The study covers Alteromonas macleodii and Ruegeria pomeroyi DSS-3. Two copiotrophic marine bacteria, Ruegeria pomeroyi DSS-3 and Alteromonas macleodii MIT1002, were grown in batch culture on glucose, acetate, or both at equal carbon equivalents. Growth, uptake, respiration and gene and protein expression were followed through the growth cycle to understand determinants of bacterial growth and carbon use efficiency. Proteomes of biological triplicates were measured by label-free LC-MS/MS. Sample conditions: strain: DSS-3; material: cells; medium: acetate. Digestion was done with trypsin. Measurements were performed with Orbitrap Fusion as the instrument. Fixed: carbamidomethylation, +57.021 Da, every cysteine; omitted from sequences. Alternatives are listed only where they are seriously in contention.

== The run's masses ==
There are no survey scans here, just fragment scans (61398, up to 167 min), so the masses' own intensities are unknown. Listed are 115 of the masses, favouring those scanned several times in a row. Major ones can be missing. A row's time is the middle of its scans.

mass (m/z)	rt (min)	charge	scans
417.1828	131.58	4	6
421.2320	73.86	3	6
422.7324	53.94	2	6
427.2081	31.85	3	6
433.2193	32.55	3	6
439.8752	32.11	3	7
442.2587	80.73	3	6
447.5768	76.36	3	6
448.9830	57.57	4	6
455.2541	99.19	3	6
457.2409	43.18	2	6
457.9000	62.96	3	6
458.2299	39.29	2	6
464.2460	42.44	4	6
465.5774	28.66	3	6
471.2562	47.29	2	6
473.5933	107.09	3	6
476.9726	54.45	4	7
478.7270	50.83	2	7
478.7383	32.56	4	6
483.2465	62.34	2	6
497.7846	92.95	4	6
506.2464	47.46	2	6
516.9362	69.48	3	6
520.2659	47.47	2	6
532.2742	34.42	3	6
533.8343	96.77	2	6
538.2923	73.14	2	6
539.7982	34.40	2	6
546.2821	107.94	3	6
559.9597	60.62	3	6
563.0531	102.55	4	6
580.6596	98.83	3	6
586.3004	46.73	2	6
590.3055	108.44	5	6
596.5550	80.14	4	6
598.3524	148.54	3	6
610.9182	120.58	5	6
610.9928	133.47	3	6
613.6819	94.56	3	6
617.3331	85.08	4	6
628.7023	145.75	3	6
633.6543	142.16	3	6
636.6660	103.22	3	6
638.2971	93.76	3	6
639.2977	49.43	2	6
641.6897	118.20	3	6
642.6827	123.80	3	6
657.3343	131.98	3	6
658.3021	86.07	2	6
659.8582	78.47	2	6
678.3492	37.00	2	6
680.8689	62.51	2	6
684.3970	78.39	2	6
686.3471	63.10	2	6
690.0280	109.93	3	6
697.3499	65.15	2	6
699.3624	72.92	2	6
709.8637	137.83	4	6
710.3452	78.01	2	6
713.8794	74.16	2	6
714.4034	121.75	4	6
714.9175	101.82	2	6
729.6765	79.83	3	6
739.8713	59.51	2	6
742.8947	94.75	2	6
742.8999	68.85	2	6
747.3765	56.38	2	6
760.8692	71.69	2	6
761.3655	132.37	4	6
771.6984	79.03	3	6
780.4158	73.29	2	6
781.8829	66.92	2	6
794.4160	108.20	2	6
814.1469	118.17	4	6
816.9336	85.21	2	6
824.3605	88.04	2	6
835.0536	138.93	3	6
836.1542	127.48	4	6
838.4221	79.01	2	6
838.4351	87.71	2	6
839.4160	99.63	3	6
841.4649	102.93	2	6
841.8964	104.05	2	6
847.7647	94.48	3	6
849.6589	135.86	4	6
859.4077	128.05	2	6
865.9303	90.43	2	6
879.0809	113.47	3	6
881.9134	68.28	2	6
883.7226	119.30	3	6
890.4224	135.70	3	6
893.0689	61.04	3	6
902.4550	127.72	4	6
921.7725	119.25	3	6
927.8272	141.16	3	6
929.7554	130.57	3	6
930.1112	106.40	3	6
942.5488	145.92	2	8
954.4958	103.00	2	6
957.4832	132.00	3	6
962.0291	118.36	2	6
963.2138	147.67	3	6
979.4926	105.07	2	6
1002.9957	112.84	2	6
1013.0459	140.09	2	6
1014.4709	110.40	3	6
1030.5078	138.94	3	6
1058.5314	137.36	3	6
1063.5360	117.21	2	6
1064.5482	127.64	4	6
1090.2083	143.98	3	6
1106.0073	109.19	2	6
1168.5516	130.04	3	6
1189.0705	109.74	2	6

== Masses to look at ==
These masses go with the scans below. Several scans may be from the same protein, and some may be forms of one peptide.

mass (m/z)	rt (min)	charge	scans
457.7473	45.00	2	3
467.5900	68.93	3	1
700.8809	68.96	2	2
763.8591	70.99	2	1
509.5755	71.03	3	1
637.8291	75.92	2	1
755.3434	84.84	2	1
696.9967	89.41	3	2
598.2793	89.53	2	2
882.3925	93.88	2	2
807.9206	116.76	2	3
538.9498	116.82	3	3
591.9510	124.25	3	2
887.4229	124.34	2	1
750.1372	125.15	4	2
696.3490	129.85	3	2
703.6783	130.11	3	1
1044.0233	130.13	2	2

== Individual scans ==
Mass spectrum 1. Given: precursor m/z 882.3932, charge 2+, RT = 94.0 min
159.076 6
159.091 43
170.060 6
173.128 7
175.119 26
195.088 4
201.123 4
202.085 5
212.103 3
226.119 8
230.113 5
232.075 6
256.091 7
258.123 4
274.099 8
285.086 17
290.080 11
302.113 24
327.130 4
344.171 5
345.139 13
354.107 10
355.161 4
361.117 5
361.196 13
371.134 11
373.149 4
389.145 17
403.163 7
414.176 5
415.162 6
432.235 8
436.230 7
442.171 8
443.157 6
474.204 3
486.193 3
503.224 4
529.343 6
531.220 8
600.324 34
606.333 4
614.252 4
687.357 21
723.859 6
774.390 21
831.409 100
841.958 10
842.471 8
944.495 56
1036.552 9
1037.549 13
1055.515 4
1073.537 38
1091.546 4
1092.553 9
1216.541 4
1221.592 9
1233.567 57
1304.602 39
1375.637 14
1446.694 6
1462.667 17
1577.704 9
Ranked matches: {"WDSAACELGSSPAAWR": "very strong"}
Annotation:
159.076,internal SA
159.091,imm(W)
175.119,y1
212.103,internal SAA-H2O
230.113,internal SAA
232.075,internal AC
258.123,internal AW
290.080,internal CE
302.113,b2
344.171,y2-NH3
345.139,internal DSAA
361.117,internal ACE
361.196,y2
371.134,b3-H2O
389.145,b3
403.163,internal CEL
432.235,y3
442.171,b4-H2O
474.204,internal ACEL
503.224,a5
531.220,b5
600.324,y5
687.357,y6
774.390,y7
831.409,y8
944.495,y9
1073.537,y10
1216.541,y11-NH3
1233.567,y11
1304.602,y12
1375.637,y13
1462.667,y14
1577.704,y15

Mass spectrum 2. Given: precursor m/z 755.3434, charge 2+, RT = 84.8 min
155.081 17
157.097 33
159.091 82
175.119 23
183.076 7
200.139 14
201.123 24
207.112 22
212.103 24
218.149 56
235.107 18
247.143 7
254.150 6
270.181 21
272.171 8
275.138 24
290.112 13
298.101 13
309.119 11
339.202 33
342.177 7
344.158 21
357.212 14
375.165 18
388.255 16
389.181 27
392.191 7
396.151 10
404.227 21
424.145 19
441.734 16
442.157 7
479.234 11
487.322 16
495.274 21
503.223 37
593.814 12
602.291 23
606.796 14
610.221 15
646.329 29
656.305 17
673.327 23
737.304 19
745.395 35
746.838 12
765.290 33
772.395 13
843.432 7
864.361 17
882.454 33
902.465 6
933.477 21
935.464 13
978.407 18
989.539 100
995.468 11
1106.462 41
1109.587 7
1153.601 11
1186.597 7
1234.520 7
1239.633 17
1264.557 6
Ranked matches: {"[Gln->pyro-Glu]-QADGSWHVNQWAK": "very strong"}
Annotation:
155.081,a2
159.091,imm(W)
183.076,b2
200.139,y2-H2O
201.123,y2-NH3
218.149,y2
298.101,b3
342.177,internal VNQ
404.227,y3
424.145,b5-H2O
441.734,y7++
442.157,b5
479.234,internal HVNQ
606.796,y10++
610.221,b6-H2O
646.329,y5
745.395,y6
746.838,precursor-NH3++
765.290,b7
864.361,b8
882.454,y7
978.407,b9
1106.462,b10
Likely co-fragmented peptide: GVISYPNYQVAVAK (2+), giving b2 157.097, b3 270.181, b4 357.212, y4 388.255, y5 487.322, y9 989.539, y11 1239.633

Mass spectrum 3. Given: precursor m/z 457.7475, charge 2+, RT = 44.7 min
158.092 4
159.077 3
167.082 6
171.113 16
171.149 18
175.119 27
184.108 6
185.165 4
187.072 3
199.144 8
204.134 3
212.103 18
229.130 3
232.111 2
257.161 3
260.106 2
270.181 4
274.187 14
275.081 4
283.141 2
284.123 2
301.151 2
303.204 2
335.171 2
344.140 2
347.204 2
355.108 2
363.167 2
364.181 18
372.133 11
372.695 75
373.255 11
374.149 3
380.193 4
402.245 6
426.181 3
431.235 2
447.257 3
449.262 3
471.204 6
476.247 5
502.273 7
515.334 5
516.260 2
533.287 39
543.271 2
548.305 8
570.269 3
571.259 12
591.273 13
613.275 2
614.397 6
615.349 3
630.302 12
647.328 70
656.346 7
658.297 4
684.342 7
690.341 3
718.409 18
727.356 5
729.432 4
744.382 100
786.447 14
Ranked matches: {"AVPNCVVR": "very strong"}
Annotation:
158.092,y1-NH3
171.113,b2
171.149,internal VV-CO
175.119,y1
184.108,internal PN-CO
199.144,internal VV
212.103,internal PN
232.111,internal CV-CO
257.161,y2-NH3
260.106,internal CV
274.187,y2
275.081,internal NC
364.181,y6-NH3++
372.133,internal PNC
372.695,y6++
373.255,y3
374.149,internal NCV
471.204,internal VPNC
516.260,y4-NH3
533.287,y4
570.269,internal PNCVV
630.302,y5-NH3
647.328,y5
727.356,y6-NH3
744.382,y6

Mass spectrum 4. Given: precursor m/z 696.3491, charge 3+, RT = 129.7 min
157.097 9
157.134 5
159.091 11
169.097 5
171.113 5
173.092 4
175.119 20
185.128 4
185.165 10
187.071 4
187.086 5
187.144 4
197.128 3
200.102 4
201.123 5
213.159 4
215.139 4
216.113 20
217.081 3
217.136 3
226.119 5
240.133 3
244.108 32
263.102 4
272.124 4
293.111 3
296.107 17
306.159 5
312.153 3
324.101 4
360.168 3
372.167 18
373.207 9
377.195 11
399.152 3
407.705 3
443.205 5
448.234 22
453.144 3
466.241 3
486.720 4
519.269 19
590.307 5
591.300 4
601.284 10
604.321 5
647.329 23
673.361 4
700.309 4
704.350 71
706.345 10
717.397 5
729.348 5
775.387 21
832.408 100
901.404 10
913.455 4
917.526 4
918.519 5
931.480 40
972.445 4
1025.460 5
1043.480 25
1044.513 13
Ranked matches: {"GWQADTLEAAIVGAGGAAAAMR": "very strong"}
Annotation:
157.097,internal VG
157.134,internal AI-CO
159.091,imm(W)
175.119,y1
185.128,internal AI
185.165,internal IV-CO
187.071,internal AD
187.144,internal TL-CO
197.128,internal TL-H2O
200.102,internal QA
213.159,internal IV
215.139,internal TL
216.113,a2
217.081,internal DT
244.108,b2
272.124,internal EAA
306.159,y2
360.168,y3-NH3
372.167,b3
377.195,y3
443.205,b4
448.234,y4
466.241,y11++
519.269,y5
590.307,y6
647.329,y7
704.350,y8
775.387,y9
832.408,y10
901.404,b8
913.455,y20-H2O++
931.480,y11
972.445,b9
1025.460,b10-H2O
1043.480,b10

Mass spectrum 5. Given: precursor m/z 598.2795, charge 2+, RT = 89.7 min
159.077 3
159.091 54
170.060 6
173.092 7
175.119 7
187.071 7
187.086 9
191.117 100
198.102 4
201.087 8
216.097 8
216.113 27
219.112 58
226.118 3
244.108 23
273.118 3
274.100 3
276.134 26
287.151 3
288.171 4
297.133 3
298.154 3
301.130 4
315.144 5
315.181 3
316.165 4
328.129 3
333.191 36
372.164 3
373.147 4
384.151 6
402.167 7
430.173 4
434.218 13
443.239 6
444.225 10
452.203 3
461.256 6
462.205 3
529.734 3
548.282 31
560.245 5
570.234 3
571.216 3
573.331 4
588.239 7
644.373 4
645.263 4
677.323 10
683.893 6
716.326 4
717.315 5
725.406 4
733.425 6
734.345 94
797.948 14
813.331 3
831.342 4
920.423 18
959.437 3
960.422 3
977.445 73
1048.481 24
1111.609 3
Ranked matches: {"FAGWGESQWK": "very strong"}
Annotation:
159.077,internal GE-CO
159.091,imm(W)
187.071,internal GE
191.117,a2
216.097,internal SQ
216.113,internal GW-CO
219.112,b2
244.108,internal GW
274.100,internal GES
276.134,b3
287.151,internal QW-CO
301.130,internal GWG
315.144,internal QW
315.181,y2-H2O
316.165,y2-NH3
333.191,y2
372.164,internal AGWG
373.147,internal WGE
430.173,internal GWGE
443.239,y3-H2O
444.225,y3-NH3
452.203,y7-NH3++
548.282,y4
677.323,y5
717.315,y6-NH3
734.345,y6
920.423,y7
959.437,y8-H2O
960.422,y8-NH3
977.445,y8
1048.481,y9

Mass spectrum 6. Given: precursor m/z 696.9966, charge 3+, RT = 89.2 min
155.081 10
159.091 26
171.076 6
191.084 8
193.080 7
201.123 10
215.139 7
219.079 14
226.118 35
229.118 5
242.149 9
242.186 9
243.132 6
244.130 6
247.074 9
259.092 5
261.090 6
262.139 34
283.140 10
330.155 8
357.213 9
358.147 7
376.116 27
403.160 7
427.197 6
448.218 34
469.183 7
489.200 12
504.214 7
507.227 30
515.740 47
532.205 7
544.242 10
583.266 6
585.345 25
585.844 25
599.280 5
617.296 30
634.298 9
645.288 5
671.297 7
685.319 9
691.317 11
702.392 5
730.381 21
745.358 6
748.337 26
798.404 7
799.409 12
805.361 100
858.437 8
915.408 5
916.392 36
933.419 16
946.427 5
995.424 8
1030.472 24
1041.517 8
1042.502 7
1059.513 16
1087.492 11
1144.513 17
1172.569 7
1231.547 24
Ranked matches: {"IKDMEIQSGGPQGGGWWDK": "very strong"}
Annotation:
155.081,internal GP
159.091,imm(W)
215.139,internal EI-CO
219.079,internal DM-CO
226.118,internal PQ
242.149,internal IQ
242.186,b2
243.132,internal EI
244.130,y2-H2O
247.074,internal DM
261.090,internal ME
262.139,y2
283.140,internal GPQ
357.213,b3
358.147,internal GGGW
376.116,internal DME
448.218,y3
489.200,internal DMEI
504.214,internal KDME
507.227,y9-NH3++
515.740,y9++
599.280,b5-H2O
617.296,b5
634.298,y4
671.297,y13-H2O++
691.317,y5
730.381,b6
748.337,y6
805.361,y7
858.437,b7
915.408,y8-H2O
916.392,y8-NH3
933.419,y8
1030.472,y9
1059.513,b10
1087.492,y10
1144.513,y11
1231.547,y12

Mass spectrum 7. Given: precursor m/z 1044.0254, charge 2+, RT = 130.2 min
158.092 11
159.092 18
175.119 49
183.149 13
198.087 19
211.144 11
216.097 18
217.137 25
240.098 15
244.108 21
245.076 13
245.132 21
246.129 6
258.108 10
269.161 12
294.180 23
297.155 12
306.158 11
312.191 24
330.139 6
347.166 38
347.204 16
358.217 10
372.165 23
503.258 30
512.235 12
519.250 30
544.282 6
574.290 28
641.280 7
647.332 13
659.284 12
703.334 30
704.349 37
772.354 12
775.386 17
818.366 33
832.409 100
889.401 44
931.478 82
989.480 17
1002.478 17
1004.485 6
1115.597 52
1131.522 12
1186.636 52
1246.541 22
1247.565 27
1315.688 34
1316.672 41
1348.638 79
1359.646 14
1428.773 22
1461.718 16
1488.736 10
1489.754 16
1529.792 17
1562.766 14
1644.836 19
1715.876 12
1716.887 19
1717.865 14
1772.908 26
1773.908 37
The same neutral mass as scan 4, at another charge and at about the same time. The peaks in common include that scan's b3, y1, y2, y7, y8, y9, y10 and y11.
Ranked matches: {"GWQADTLEAAIVGAGGAAAAMR": "strong"}
Annotation:
158.092,y1-NH3
159.092,imm(W)
175.119,y1
244.108,b2
306.158,y2
372.165,b3
647.332,y7
659.284,b6
704.349,y8
772.354,b7
775.386,y9
832.409,y10
931.478,y11
1115.597,y13
1186.636,y14
1315.688,y15
1428.773,y16
1529.792,y17
1644.836,y18
1715.876,y19
1716.887,y19 M+1
Likely co-fragmented peptide: MLLADMDSTMIQQECIDELADEAGVGDR (3+), giving b2 245.132, y3 347.166, b3 358.217, y5 503.258, b5 544.282, y6 574.290, y7 703.334, y8 818.366, y9 889.401, y10 1002.478, y11 1131.522, y13 1359.646

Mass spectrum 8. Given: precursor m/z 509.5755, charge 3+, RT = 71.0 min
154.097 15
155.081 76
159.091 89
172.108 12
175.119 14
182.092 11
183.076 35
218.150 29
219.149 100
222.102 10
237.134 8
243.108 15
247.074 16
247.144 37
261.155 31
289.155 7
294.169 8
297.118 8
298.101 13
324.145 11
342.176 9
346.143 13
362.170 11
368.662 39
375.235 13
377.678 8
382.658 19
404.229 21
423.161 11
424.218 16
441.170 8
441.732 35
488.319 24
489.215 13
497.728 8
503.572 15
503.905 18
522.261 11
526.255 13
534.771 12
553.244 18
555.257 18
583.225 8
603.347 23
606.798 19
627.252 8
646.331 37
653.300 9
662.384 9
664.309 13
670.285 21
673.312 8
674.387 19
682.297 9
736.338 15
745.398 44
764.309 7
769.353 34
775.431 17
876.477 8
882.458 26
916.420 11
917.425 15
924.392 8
Relative to scan 2, this peptide measures about 17.03 Da heavier. Shared peaks include that scan's y2, y3, y5, y6, y7, y7++ and y10++.
Ranked matches: {"QADGSWHVNQWAK": "very strong"}
Annotation:
159.091,imm(W)
172.108,a2
182.092,b2-H2O
183.076,b2-NH3
218.150,y2
237.134,internal HV
243.108,internal NQ
297.118,b3-H2O
298.101,b3-NH3
324.145,internal WH
342.176,internal VNQ
382.658,b7-H2O++
404.229,y3
441.170,b5-H2O
441.732,y7++
489.215,b9-H2O++
503.572,precursor-H2O+++
503.905,precursor-H2O+++ M+1
526.255,y8-NH3++
534.771,y8++
553.244,b10-H2O++
606.798,y10++
627.252,b6-H2O
646.331,y5
664.309,y11++
682.297,b12-NH3++
745.398,y6
764.309,b7-H2O
882.458,y7
Likely co-fragmented peptide: HRPMMTTADLSLR (3+), giving y1 175.119, b2 294.169, y3 375.235, y4 488.319, b4 522.261, y5 603.347, b5 653.300, y7 775.431, y8 876.477

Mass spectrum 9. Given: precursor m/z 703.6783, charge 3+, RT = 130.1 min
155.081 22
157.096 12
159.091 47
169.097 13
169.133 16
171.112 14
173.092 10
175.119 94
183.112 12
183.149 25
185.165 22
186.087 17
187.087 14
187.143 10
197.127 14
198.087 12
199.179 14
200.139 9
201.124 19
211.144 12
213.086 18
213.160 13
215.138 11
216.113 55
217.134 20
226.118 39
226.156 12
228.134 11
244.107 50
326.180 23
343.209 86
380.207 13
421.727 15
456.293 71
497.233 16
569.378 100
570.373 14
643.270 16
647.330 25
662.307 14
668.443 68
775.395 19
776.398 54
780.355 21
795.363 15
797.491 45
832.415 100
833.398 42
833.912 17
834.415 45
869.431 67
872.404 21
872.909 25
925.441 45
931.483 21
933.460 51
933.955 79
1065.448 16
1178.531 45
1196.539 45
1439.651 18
Ranked matches: {"GWQADTLEAAIVGAGGAAAAMR plus a sodium ion in place of a proton (+21.982 Da), site not determined": "weak"}
Annotation:
159.091,imm(W)
175.119,y1
186.087,internal GAG
216.113,a2
228.134,internal VGA
244.107,b2
647.330,y7
775.395,y9
776.398,y17++
832.415,y10
833.912,y18++
869.431,y19++
931.483,y11
933.460,y20++
933.955,y20++ M+1

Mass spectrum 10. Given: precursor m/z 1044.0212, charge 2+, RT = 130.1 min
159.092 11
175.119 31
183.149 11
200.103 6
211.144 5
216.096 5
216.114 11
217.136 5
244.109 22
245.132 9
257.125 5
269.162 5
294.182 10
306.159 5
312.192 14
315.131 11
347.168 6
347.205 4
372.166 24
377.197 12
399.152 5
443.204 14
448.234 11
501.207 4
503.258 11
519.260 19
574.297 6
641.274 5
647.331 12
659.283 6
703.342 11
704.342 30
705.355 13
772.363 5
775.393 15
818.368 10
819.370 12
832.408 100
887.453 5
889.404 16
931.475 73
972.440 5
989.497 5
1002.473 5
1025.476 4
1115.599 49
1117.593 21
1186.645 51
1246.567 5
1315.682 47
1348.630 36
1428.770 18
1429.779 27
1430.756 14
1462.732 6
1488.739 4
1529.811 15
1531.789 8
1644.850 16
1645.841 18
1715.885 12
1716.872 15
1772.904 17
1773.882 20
The same neutral mass as scan 4, in a different charge state and at about the same time. The peaks in common include that scan's y2, y3, y4, y7, y8, y9, y10 and y11.
Ranked matches: {"GWQADTLEAAIVGAGGAAAAMR": "very strong"}
Annotation:
159.092,imm(W)
175.119,y1
200.103,internal QA
216.114,a2
244.109,b2
257.125,internal AGGA
306.159,y2
315.131,internal QAD
372.166,b3
377.197,y3
443.204,b4
448.234,y4
501.207,internal WQAD
641.274,b6-H2O
647.331,y7
659.283,b6
704.342,y8
772.363,b7
775.393,y9
832.408,y10
931.475,y11
972.440,b9
1025.476,b10-H2O
1115.599,y13
1186.645,y14
1315.682,y15
1428.770,y16
1429.779,y16 M+1
1529.811,y17
1644.850,y18
1645.841,y18 M+1
1715.885,y19
Likely co-fragmented peptide: MLLADMDSTMIQQECIDELADEAGVGDR (3+), giving b2 245.132, y3 347.168, y5 503.258, y6 574.297, y7 703.342, y8 818.368, y9 889.404

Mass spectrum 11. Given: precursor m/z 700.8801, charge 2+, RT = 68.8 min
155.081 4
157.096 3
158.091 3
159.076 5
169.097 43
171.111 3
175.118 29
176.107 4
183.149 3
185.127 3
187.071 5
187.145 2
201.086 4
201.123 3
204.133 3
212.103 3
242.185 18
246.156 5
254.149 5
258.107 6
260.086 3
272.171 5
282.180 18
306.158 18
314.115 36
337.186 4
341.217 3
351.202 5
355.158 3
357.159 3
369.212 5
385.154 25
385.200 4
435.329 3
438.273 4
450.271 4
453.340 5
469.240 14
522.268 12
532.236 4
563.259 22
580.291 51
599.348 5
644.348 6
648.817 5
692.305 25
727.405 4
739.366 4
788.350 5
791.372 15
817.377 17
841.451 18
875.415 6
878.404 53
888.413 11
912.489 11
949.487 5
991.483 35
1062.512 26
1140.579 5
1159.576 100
Ranked matches: {"LKPALSVEGAEMR": "very strong"}
Annotation:
158.091,y1-NH3
159.076,internal EG-CO
169.097,internal PA
175.118,y1
185.127,internal AL
187.071,internal EG
201.086,internal AE
201.123,internal LS
242.185,b2
258.107,internal EGA
282.180,internal PAL
306.158,y2
369.212,internal PALS
563.259,y5
580.291,y11++
644.348,y12++
692.305,y6
791.372,y7
878.404,y8
991.483,y9
1062.512,y10
1159.576,y11

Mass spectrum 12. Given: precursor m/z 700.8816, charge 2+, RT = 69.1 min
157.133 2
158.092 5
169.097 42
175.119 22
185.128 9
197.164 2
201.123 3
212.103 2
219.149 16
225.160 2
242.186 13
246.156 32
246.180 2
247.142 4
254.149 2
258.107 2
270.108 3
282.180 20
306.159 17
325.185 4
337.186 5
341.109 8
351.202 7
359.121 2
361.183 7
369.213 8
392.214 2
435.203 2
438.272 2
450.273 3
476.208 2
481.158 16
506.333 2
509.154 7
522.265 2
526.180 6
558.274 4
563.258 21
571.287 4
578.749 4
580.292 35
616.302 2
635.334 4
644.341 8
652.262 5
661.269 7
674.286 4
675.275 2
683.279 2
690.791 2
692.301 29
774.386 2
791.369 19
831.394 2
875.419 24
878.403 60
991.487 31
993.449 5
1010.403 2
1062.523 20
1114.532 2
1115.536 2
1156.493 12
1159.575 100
Same precursor as scan 11 and at about the same time. Recurring here: scan 11's y6, y7, y8, y9, y10, y11, y11++ and y12++.
Ranked matches: {"LKPALSVEGAEMR": "very strong"}
Annotation:
157.133,internal AL-CO
158.092,y1-NH3
169.097,internal PA
175.119,y1
185.128,internal AL
201.123,internal LS
225.160,b2-NH3
242.186,b2
258.107,internal EGA
282.180,internal PAL
306.159,y2
369.213,internal PALS
435.203,y3
506.333,b5-NH3
563.258,y5
571.287,y11-H2O++
580.292,y11++
635.334,y12-H2O++
644.341,y12++
674.286,y6-H2O
675.275,y6-NH3
692.301,y6
791.369,y7
878.403,y8
991.487,y9
1062.523,y10
1159.575,y11

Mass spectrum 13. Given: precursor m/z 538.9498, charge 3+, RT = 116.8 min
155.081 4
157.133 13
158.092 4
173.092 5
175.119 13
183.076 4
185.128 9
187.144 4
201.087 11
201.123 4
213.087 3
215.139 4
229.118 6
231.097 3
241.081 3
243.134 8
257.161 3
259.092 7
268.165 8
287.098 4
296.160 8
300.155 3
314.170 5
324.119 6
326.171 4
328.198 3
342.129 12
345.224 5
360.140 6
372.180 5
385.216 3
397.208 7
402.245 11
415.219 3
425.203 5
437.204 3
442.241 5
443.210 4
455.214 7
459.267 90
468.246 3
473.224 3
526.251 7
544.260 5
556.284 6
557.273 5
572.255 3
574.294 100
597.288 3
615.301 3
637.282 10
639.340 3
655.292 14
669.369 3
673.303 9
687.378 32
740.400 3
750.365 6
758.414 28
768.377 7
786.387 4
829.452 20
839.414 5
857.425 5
Ranked matches: {"EAIEETLAALDGGGLR": "very strong"}
Annotation:
157.133,internal AI-CO
158.092,y1-NH3
173.092,a2
175.119,y1
183.076,b2-H2O
185.128,internal AI
187.144,internal TL-CO
201.087,b2
201.123,internal LD-CO
213.087,internal ET-H2O
215.139,internal TL
229.118,internal LD
231.097,internal ET
241.081,internal EE-H2O
243.134,internal IE
259.092,internal EE
287.098,internal DGGG
296.160,b3-H2O
300.155,internal ALD
314.170,b3
328.198,y3-NH3
342.129,internal EET-H2O
345.224,y3
360.140,internal EET
385.216,y4-NH3
402.245,y4
415.219,a4
425.203,b4-H2O
442.241,y5-NH3
443.210,b4
459.267,y5
473.224,internal IEET
544.260,a5
556.284,y6-H2O
557.273,y6-NH3
572.255,b5
574.294,y6
655.292,b6-H2O
669.369,y7-H2O
673.303,b6
687.378,y7
740.400,y8-H2O
758.414,y8
768.377,b7-H2O
786.387,b7
829.452,y9
839.414,b8-H2O
857.425,b8

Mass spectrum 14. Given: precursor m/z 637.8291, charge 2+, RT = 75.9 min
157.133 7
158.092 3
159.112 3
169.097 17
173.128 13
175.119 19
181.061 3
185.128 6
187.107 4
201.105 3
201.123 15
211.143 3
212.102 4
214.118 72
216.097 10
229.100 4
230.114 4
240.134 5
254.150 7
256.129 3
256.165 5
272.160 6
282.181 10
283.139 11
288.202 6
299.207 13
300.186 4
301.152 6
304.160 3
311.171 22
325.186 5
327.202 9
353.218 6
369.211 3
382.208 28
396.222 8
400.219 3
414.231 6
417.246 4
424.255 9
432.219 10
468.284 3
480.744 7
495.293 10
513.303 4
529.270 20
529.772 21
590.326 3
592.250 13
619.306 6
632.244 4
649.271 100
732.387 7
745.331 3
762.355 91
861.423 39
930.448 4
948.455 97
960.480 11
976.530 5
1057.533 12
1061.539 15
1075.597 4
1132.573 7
Ranked matches: {"AAALSVLGCGAER": "very strong"}
Annotation:
157.133,internal AL-CO
158.092,y1-NH3
159.112,internal SV-CO
169.097,internal SV-H2O
173.128,internal LS-CO
175.119,y1
185.128,internal AL
187.107,internal SV
201.123,internal LS
214.118,b3
254.150,internal ALS-H2O
256.165,internal AAL
272.160,internal ALS
299.207,a4
304.160,y2
327.202,b4
396.222,b5-H2O
414.231,b5
432.219,y4
495.293,b6-H2O
513.303,b6
592.250,y5
632.244,y6-NH3
649.271,y6
745.331,y7-NH3
762.355,y7
861.423,y8
930.448,y9-H2O
948.455,y9
1061.539,y10
1132.573,y11

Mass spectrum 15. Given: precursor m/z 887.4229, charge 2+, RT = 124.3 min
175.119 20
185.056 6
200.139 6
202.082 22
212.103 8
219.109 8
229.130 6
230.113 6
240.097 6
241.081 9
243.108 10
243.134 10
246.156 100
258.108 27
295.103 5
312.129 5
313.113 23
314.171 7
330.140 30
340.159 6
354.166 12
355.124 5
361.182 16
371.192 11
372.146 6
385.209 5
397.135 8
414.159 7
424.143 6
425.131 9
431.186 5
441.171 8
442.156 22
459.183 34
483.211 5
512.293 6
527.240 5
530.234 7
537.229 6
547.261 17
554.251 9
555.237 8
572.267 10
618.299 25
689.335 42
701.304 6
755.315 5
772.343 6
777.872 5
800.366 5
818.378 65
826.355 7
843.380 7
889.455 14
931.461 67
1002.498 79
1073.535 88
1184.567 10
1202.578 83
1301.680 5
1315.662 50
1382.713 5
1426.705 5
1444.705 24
Ranked matches: {"SNQELEAAIEAAWDAR": "very strong"}
Annotation:
175.119,y1
185.056,b2-NH3
202.082,b2
229.130,y2-NH3
230.113,internal QE-CO
240.097,internal QE-H2O
243.108,internal NQ
243.134,internal EL
246.156,y2
258.108,internal QE
312.129,b3-H2O
313.113,b3-NH3
314.171,internal LEA
330.140,b3
361.182,y3
371.192,internal QEL
385.209,internal LEAA
431.186,a4
441.171,b4-H2O
442.156,b4-NH3
459.183,b4
530.234,y4-NH3
547.261,y4
554.251,b5-H2O
555.237,b5-NH3
572.267,b5
618.299,y5
689.335,y6
701.304,b6
755.315,b7-NH3
772.343,b7
777.872,y14-H2O++
800.366,y7-H2O
818.378,y7
826.355,b8-NH3
843.380,b8
931.461,y8
1002.498,y9
1073.535,y10
1184.567,y11-H2O
1202.578,y11
1315.662,y12
1426.705,y13-H2O
1444.705,y13

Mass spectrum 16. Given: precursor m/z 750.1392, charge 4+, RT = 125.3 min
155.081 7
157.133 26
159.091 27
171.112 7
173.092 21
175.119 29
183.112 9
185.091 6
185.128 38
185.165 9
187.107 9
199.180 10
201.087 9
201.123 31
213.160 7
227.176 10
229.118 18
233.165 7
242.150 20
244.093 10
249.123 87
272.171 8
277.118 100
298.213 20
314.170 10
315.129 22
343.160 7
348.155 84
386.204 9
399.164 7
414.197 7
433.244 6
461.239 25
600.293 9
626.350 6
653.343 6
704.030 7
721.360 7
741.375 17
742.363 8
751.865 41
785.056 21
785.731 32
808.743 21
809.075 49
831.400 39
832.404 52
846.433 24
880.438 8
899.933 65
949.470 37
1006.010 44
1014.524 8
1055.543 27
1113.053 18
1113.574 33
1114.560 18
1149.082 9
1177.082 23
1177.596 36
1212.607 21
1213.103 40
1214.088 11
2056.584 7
Ranked matches: {"FEALLAGADVLVHGYRPGALDALCSPER": "very strong"}
Annotation:
155.081,internal PG
157.133,internal AL-CO
173.092,internal EA-CO
175.119,y1
185.091,internal SP
185.128,internal AL
185.165,internal VL-CO
199.180,internal LL-CO
201.087,internal EA
201.123,internal LD-CO
213.160,internal VL
227.176,internal LL
229.118,internal LD
242.150,internal LAG
244.093,internal GAD
249.123,a2
277.118,b2
298.213,internal ALL
314.170,internal EAL
315.129,internal AGAD
343.160,internal GADV
348.155,b3
433.244,a4
461.239,b4
600.293,y16+++
704.030,y19+++
721.360,y13++
742.363,y20+++
785.056,y22+++
808.743,y23+++
809.075,y23+++ M+1
831.400,y15++
832.404,y7
846.433,y24+++
899.933,y16++
949.470,y17++
1006.010,y18++
1055.543,y19++
1113.053,y20++
1177.082,y22++
1212.607,y23++
1213.103,y23++ M+1

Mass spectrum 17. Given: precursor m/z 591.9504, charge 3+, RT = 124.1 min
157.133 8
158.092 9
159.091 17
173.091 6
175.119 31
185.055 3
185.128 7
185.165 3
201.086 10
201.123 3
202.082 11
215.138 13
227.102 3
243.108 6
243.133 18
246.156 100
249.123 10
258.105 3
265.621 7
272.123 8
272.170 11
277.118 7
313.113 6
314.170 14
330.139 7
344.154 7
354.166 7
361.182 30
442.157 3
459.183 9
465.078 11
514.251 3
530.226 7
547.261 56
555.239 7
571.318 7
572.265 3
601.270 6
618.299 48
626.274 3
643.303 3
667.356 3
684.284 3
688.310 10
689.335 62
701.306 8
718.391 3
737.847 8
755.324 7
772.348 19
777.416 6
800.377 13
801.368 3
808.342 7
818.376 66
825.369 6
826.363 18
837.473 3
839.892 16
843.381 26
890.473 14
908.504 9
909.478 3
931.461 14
The same neutral mass as scan 15, at another charge and at about the same time. Shared peaks include that scan's y1, y2, y3, y4, y5, y6, y7 and y8.
Ranked matches: {"SNQELEAAIEAAWDAR": "very strong"}
Annotation:
157.133,internal AI-CO
158.092,y1-NH3
159.091,imm(W)
173.091,internal EA-CO
175.119,y1
185.055,b2-NH3
185.128,internal AI
201.086,internal EA
202.082,b2
215.138,internal EL-CO
243.108,internal NQ
243.133,internal EL
246.156,y2
265.621,y4-NH3++
272.123,internal EAA
313.113,b3-NH3
314.170,internal LEA
330.139,b3
344.154,y3-NH3
361.182,y3
442.157,b4-NH3
459.183,b4
547.261,y4
555.239,b5-NH3
572.265,b5
601.270,y5-NH3
618.299,y5
684.284,b6-NH3
689.335,y6
701.306,b6
755.324,b7-NH3
772.348,b7
818.376,y7
825.369,b8-H2O
826.363,b8-NH3
843.381,b8
931.461,y8

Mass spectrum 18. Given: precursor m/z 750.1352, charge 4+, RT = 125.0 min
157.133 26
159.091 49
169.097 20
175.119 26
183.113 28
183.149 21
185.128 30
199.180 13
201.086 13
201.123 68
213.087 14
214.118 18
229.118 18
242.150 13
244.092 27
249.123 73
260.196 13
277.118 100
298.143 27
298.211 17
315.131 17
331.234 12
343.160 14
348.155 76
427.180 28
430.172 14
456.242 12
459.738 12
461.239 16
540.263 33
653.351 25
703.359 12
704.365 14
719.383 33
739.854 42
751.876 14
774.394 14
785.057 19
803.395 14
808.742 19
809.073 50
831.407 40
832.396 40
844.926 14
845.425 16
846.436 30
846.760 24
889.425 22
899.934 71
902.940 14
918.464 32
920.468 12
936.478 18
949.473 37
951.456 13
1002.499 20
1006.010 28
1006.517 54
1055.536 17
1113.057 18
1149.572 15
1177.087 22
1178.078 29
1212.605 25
The same precursor as scan 16 and at about the same time. The peaks in common include scan 16's y18++, y19++, y20++, y22++, y22+++, y23++, y23+++ and y24+++.
Ranked matches: {"FEALLAGADVLVHGYRPGALDALCSPER": "strong"}
Annotation:
175.119,y1
242.150,internal LAG
244.092,internal GAD
249.123,a2
277.118,b2
298.211,internal ALL
315.131,internal AGAD
343.160,internal GADV
348.155,b3
461.239,b4
785.057,y22+++
808.742,y23+++
809.073,y23+++ M+1
831.407,y15++
832.396,y7
846.436,y24+++
899.934,y16++
949.473,y17++
1006.010,y18++
1006.517,y18++ M+1
1055.536,y19++
1113.057,y20++
1177.087,y22++
1212.605,y23++

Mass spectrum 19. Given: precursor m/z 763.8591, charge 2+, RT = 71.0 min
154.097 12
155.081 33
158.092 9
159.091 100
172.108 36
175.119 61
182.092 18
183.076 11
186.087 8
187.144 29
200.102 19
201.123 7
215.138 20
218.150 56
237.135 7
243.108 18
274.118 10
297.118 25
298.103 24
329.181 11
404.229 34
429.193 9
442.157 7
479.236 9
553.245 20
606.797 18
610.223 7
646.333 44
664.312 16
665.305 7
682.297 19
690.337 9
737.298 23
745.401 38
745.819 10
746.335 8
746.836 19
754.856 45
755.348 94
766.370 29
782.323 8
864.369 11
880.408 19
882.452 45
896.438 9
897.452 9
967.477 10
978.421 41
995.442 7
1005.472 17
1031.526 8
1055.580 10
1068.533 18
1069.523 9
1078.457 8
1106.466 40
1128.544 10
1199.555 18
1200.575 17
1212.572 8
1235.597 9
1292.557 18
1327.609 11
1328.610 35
Same neutral mass as scan 8, in a different charge state and at about the same time. Recurring here: scan 8's y2, y3, y5, y6, y7, y10++ and y11++.
Ranked matches: {"QADGSWHVNQWAK": "very strong"}
Annotation:
159.091,imm(W)
172.108,a2
182.092,b2-H2O
183.076,b2-NH3
200.102,b2
201.123,y2-NH3
218.150,y2
237.135,internal HV
243.108,internal NQ
274.118,internal SW
297.118,b3-H2O
298.103,b3-NH3
404.229,y3
442.157,b5-NH3
479.236,internal HVNQ
553.245,b10-H2O++
606.797,y10++
646.333,y5
664.312,y11++
682.297,b12-NH3++
745.401,y6
754.856,precursor-H2O++
755.348,precursor-NH3++
782.323,b7
864.369,b8-NH3
882.452,y7
978.421,b9-NH3
995.442,b9
1068.533,y8
1106.466,b10-NH3
1212.572,y10
1292.557,b11-NH3
1327.609,y11

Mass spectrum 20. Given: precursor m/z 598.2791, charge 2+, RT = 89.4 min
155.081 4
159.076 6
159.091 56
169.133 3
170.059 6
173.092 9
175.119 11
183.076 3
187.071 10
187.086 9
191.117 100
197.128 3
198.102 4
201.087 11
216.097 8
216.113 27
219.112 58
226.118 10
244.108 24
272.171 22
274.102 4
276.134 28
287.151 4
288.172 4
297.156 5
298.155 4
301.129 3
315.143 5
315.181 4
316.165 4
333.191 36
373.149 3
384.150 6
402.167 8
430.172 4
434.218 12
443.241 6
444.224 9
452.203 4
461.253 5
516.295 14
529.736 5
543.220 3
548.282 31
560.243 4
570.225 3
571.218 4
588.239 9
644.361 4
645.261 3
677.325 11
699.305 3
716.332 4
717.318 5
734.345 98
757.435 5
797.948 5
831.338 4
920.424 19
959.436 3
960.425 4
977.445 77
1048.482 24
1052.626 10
The same precursor as scan 5 and at about the same time. The peaks in common include that scan's b3, y2, y4, y5, y6, y7, y8 and y9.
Ranked matches: {"FAGWGESQWK": "very strong"}
Annotation:
159.076,internal GE-CO
159.091,imm(W)
187.071,internal GE
191.117,a2
216.097,internal SQ
216.113,internal GW-CO
219.112,b2
244.108,internal GW
274.102,internal GES
276.134,b3
287.151,internal QW-CO
301.129,internal GWG
315.143,internal QW
315.181,y2-H2O
316.165,y2-NH3
333.191,y2
373.149,internal WGE
430.172,internal GWGE
443.241,y3-H2O
444.224,y3-NH3
452.203,y7-NH3++
461.253,y3
548.282,y4
677.325,y5
716.332,y6-H2O
717.318,y6-NH3
734.345,y6
920.424,y7
959.436,y8-H2O
960.425,y8-NH3
977.445,y8
1048.482,y9

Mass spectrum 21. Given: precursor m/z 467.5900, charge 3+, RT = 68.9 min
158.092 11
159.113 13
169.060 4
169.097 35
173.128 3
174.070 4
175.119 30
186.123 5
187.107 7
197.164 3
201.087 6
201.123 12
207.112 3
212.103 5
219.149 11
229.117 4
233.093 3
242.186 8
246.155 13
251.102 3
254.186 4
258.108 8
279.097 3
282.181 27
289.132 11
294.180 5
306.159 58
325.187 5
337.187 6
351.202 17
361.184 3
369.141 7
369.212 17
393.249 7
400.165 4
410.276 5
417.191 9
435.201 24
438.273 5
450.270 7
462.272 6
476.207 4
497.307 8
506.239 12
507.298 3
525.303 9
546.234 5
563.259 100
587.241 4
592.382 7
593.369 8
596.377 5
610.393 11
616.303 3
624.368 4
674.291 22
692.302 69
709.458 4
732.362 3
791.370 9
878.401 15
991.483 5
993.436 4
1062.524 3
Same neutral mass as scan 12, at another charge and at about the same time. Recurring here: scan 12's y2, y3, y5, y6, y7, y8, y9 and y10.
Ranked matches: {"LKPALSVEGAEMR": "very strong"}
Annotation:
158.092,y1-NH3
159.113,internal SV-CO
169.097,internal PA
173.128,internal LS-CO
175.119,y1
187.107,internal SV
201.087,internal AE
201.123,internal LS
229.117,internal VE
242.186,b2
258.108,internal EGA
282.181,internal PAL
289.132,y2-NH3
306.159,y2
369.212,internal PALS
393.249,b4-NH3
410.276,b4
417.191,y3-H2O
435.201,y3
506.239,y4
546.234,y5-NH3
563.259,y5
592.382,b6-H2O
593.369,b6-NH3
610.393,b6
674.291,y6-H2O
692.302,y6
709.458,b7
791.370,y7
878.401,y8
991.483,y9
1062.524,y10

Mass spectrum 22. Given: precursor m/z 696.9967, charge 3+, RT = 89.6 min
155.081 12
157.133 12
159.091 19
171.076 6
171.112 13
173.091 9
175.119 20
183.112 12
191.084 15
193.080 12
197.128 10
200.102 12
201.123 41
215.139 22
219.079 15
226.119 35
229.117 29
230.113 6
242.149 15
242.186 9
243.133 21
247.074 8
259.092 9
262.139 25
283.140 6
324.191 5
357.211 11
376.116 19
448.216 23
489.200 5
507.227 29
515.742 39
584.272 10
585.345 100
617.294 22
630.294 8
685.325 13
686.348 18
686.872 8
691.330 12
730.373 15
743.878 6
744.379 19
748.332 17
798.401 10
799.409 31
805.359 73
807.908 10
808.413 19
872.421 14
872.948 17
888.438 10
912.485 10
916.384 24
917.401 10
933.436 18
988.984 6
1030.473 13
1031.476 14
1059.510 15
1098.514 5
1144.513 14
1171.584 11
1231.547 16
Same precursor as scan 6 and at about the same time. Recurring here: that scan's y2, y3, y6, y7, y9, y9++, y11 and y12.
Ranked matches: {"IKDMEIQSGGPQGGGWWDK": "very strong"}
Annotation:
159.091,imm(W)
242.186,b2
262.139,y2
283.140,internal GPQ
357.211,b3
376.116,internal DME
448.216,y3
489.200,internal DMEI
507.227,y9-NH3++
515.742,y9++
617.294,b5
730.373,b6
748.332,y6
805.359,y7
916.384,y8-NH3
1030.473,y9
1031.476,y9 M+1
1059.510,b10
1144.513,y11
1231.547,y12

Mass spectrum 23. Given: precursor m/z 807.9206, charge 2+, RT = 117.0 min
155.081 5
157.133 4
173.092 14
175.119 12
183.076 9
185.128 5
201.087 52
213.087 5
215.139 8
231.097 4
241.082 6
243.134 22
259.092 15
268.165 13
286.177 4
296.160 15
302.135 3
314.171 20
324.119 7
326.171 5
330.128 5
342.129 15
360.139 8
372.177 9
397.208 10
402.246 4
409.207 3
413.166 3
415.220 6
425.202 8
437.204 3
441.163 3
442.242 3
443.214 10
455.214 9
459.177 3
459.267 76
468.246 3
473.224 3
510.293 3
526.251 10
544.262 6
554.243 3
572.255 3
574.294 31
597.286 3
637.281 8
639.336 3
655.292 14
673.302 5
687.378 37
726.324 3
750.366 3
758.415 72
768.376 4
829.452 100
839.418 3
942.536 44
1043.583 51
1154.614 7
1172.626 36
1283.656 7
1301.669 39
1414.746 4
The same neutral mass as scan 13, at another charge and at about the same time. Shared peaks include scan 13's b6, y1, y4, y5, y6, y7, y8 and y9.
Ranked matches: {"EAIEETLAALDGGGLR": "very strong"}
Annotation:
157.133,internal AI-CO
173.092,a2
175.119,y1
183.076,b2-H2O
185.128,internal AI
201.087,b2
213.087,internal ET-H2O
215.139,internal TL
231.097,internal ET
241.082,internal EE-H2O
243.134,internal IE
259.092,internal EE
286.177,a3
296.160,b3-H2O
314.171,b3
342.129,internal EET-H2O
360.139,internal EET
372.177,internal IEE
402.246,y4
415.220,a4
425.202,b4-H2O
442.242,y5-NH3
443.214,b4
459.267,y5
473.224,internal IEET
544.262,a5
554.243,b5-H2O
572.255,b5
574.294,y6
655.292,b6-H2O
673.302,b6
687.378,y7
758.415,y8
768.376,b7-H2O
829.452,y9
839.418,b8-H2O
942.536,y10
1043.583,y11
1154.614,y12-H2O
1172.626,y12
1283.656,y13-H2O
1301.669,y13
1414.746,y14

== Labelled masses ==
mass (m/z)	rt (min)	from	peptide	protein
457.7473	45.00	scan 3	AVPNCVVR	dapD
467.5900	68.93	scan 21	LKPALSVEGAEMR	CaiB/BaiF family protein (Q5LX44)
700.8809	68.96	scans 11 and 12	LKPALSVEGAEMR	CaiB/BaiF family protein (Q5LX44)
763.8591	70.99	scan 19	QADGSWHVNQWAK	dapD
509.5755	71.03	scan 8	QADGSWHVNQWAK	dapD
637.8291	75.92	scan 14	AAALSVLGCGAER	CaiB/BaiF family protein (Q5LX44)
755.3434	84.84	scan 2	[Gln->pyro-Glu]-QADGSWHVNQWAK	dapD
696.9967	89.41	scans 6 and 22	IKDMEIQSGGPQGGGWWDK	dapD
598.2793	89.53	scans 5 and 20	FAGWGESQWK	dapD
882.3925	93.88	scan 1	WDSAACELGSSPAAWR	CaiB/BaiF family protein (Q5LX44)
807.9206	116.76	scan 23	EAIEETLAALDGGGLR	dapD
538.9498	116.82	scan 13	EAIEETLAALDGGGLR	dapD
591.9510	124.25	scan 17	SNQELEAAIEAAWDAR	dapD
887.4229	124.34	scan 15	SNQELEAAIEAAWDAR	dapD
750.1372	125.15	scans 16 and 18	FEALLAGADVLVHGYRPGALDALCSPER	CaiB/BaiF family protein (Q5LX44)
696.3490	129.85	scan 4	GWQADTLEAAIVGAGGAAAAMR	CaiB/BaiF family protein (Q5LX44)
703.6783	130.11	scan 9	GWQADTLEAAIVGAGGAAAAMR with a sodium ion in place of a proton (+21.982 Da) (unlocalised) (only a guess)	CaiB/BaiF family protein (Q5LX44), if the peptide is right
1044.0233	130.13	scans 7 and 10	GWQADTLEAAIVGAGGAAAAMR	CaiB/BaiF family protein (Q5LX44)

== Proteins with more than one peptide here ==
- Scans 1, 4, 7, 10, 11, 12, 14, 16, 18 and 21: 5 peptides of CaiB/BaiF family protein (SPO0264, Q5LX44). These scans cover residues 108-120, 129-150, 255-282 and 415-443 of its 443 residues. Scan 9 may belong here too.
- Scans 2, 3, 5, 6, 8, 13, 15, 17, 19, 20, 22 and 23: 6 peptides of 2,3,4,5-tetrahydropyridine-2,6-dicarboxylate N-succinyltransferase (dapD, Q5LN75). These scans cover residues 2-17, 30-45, 50-62, 71-89, 94-103 and 109-116 of its 275 residues.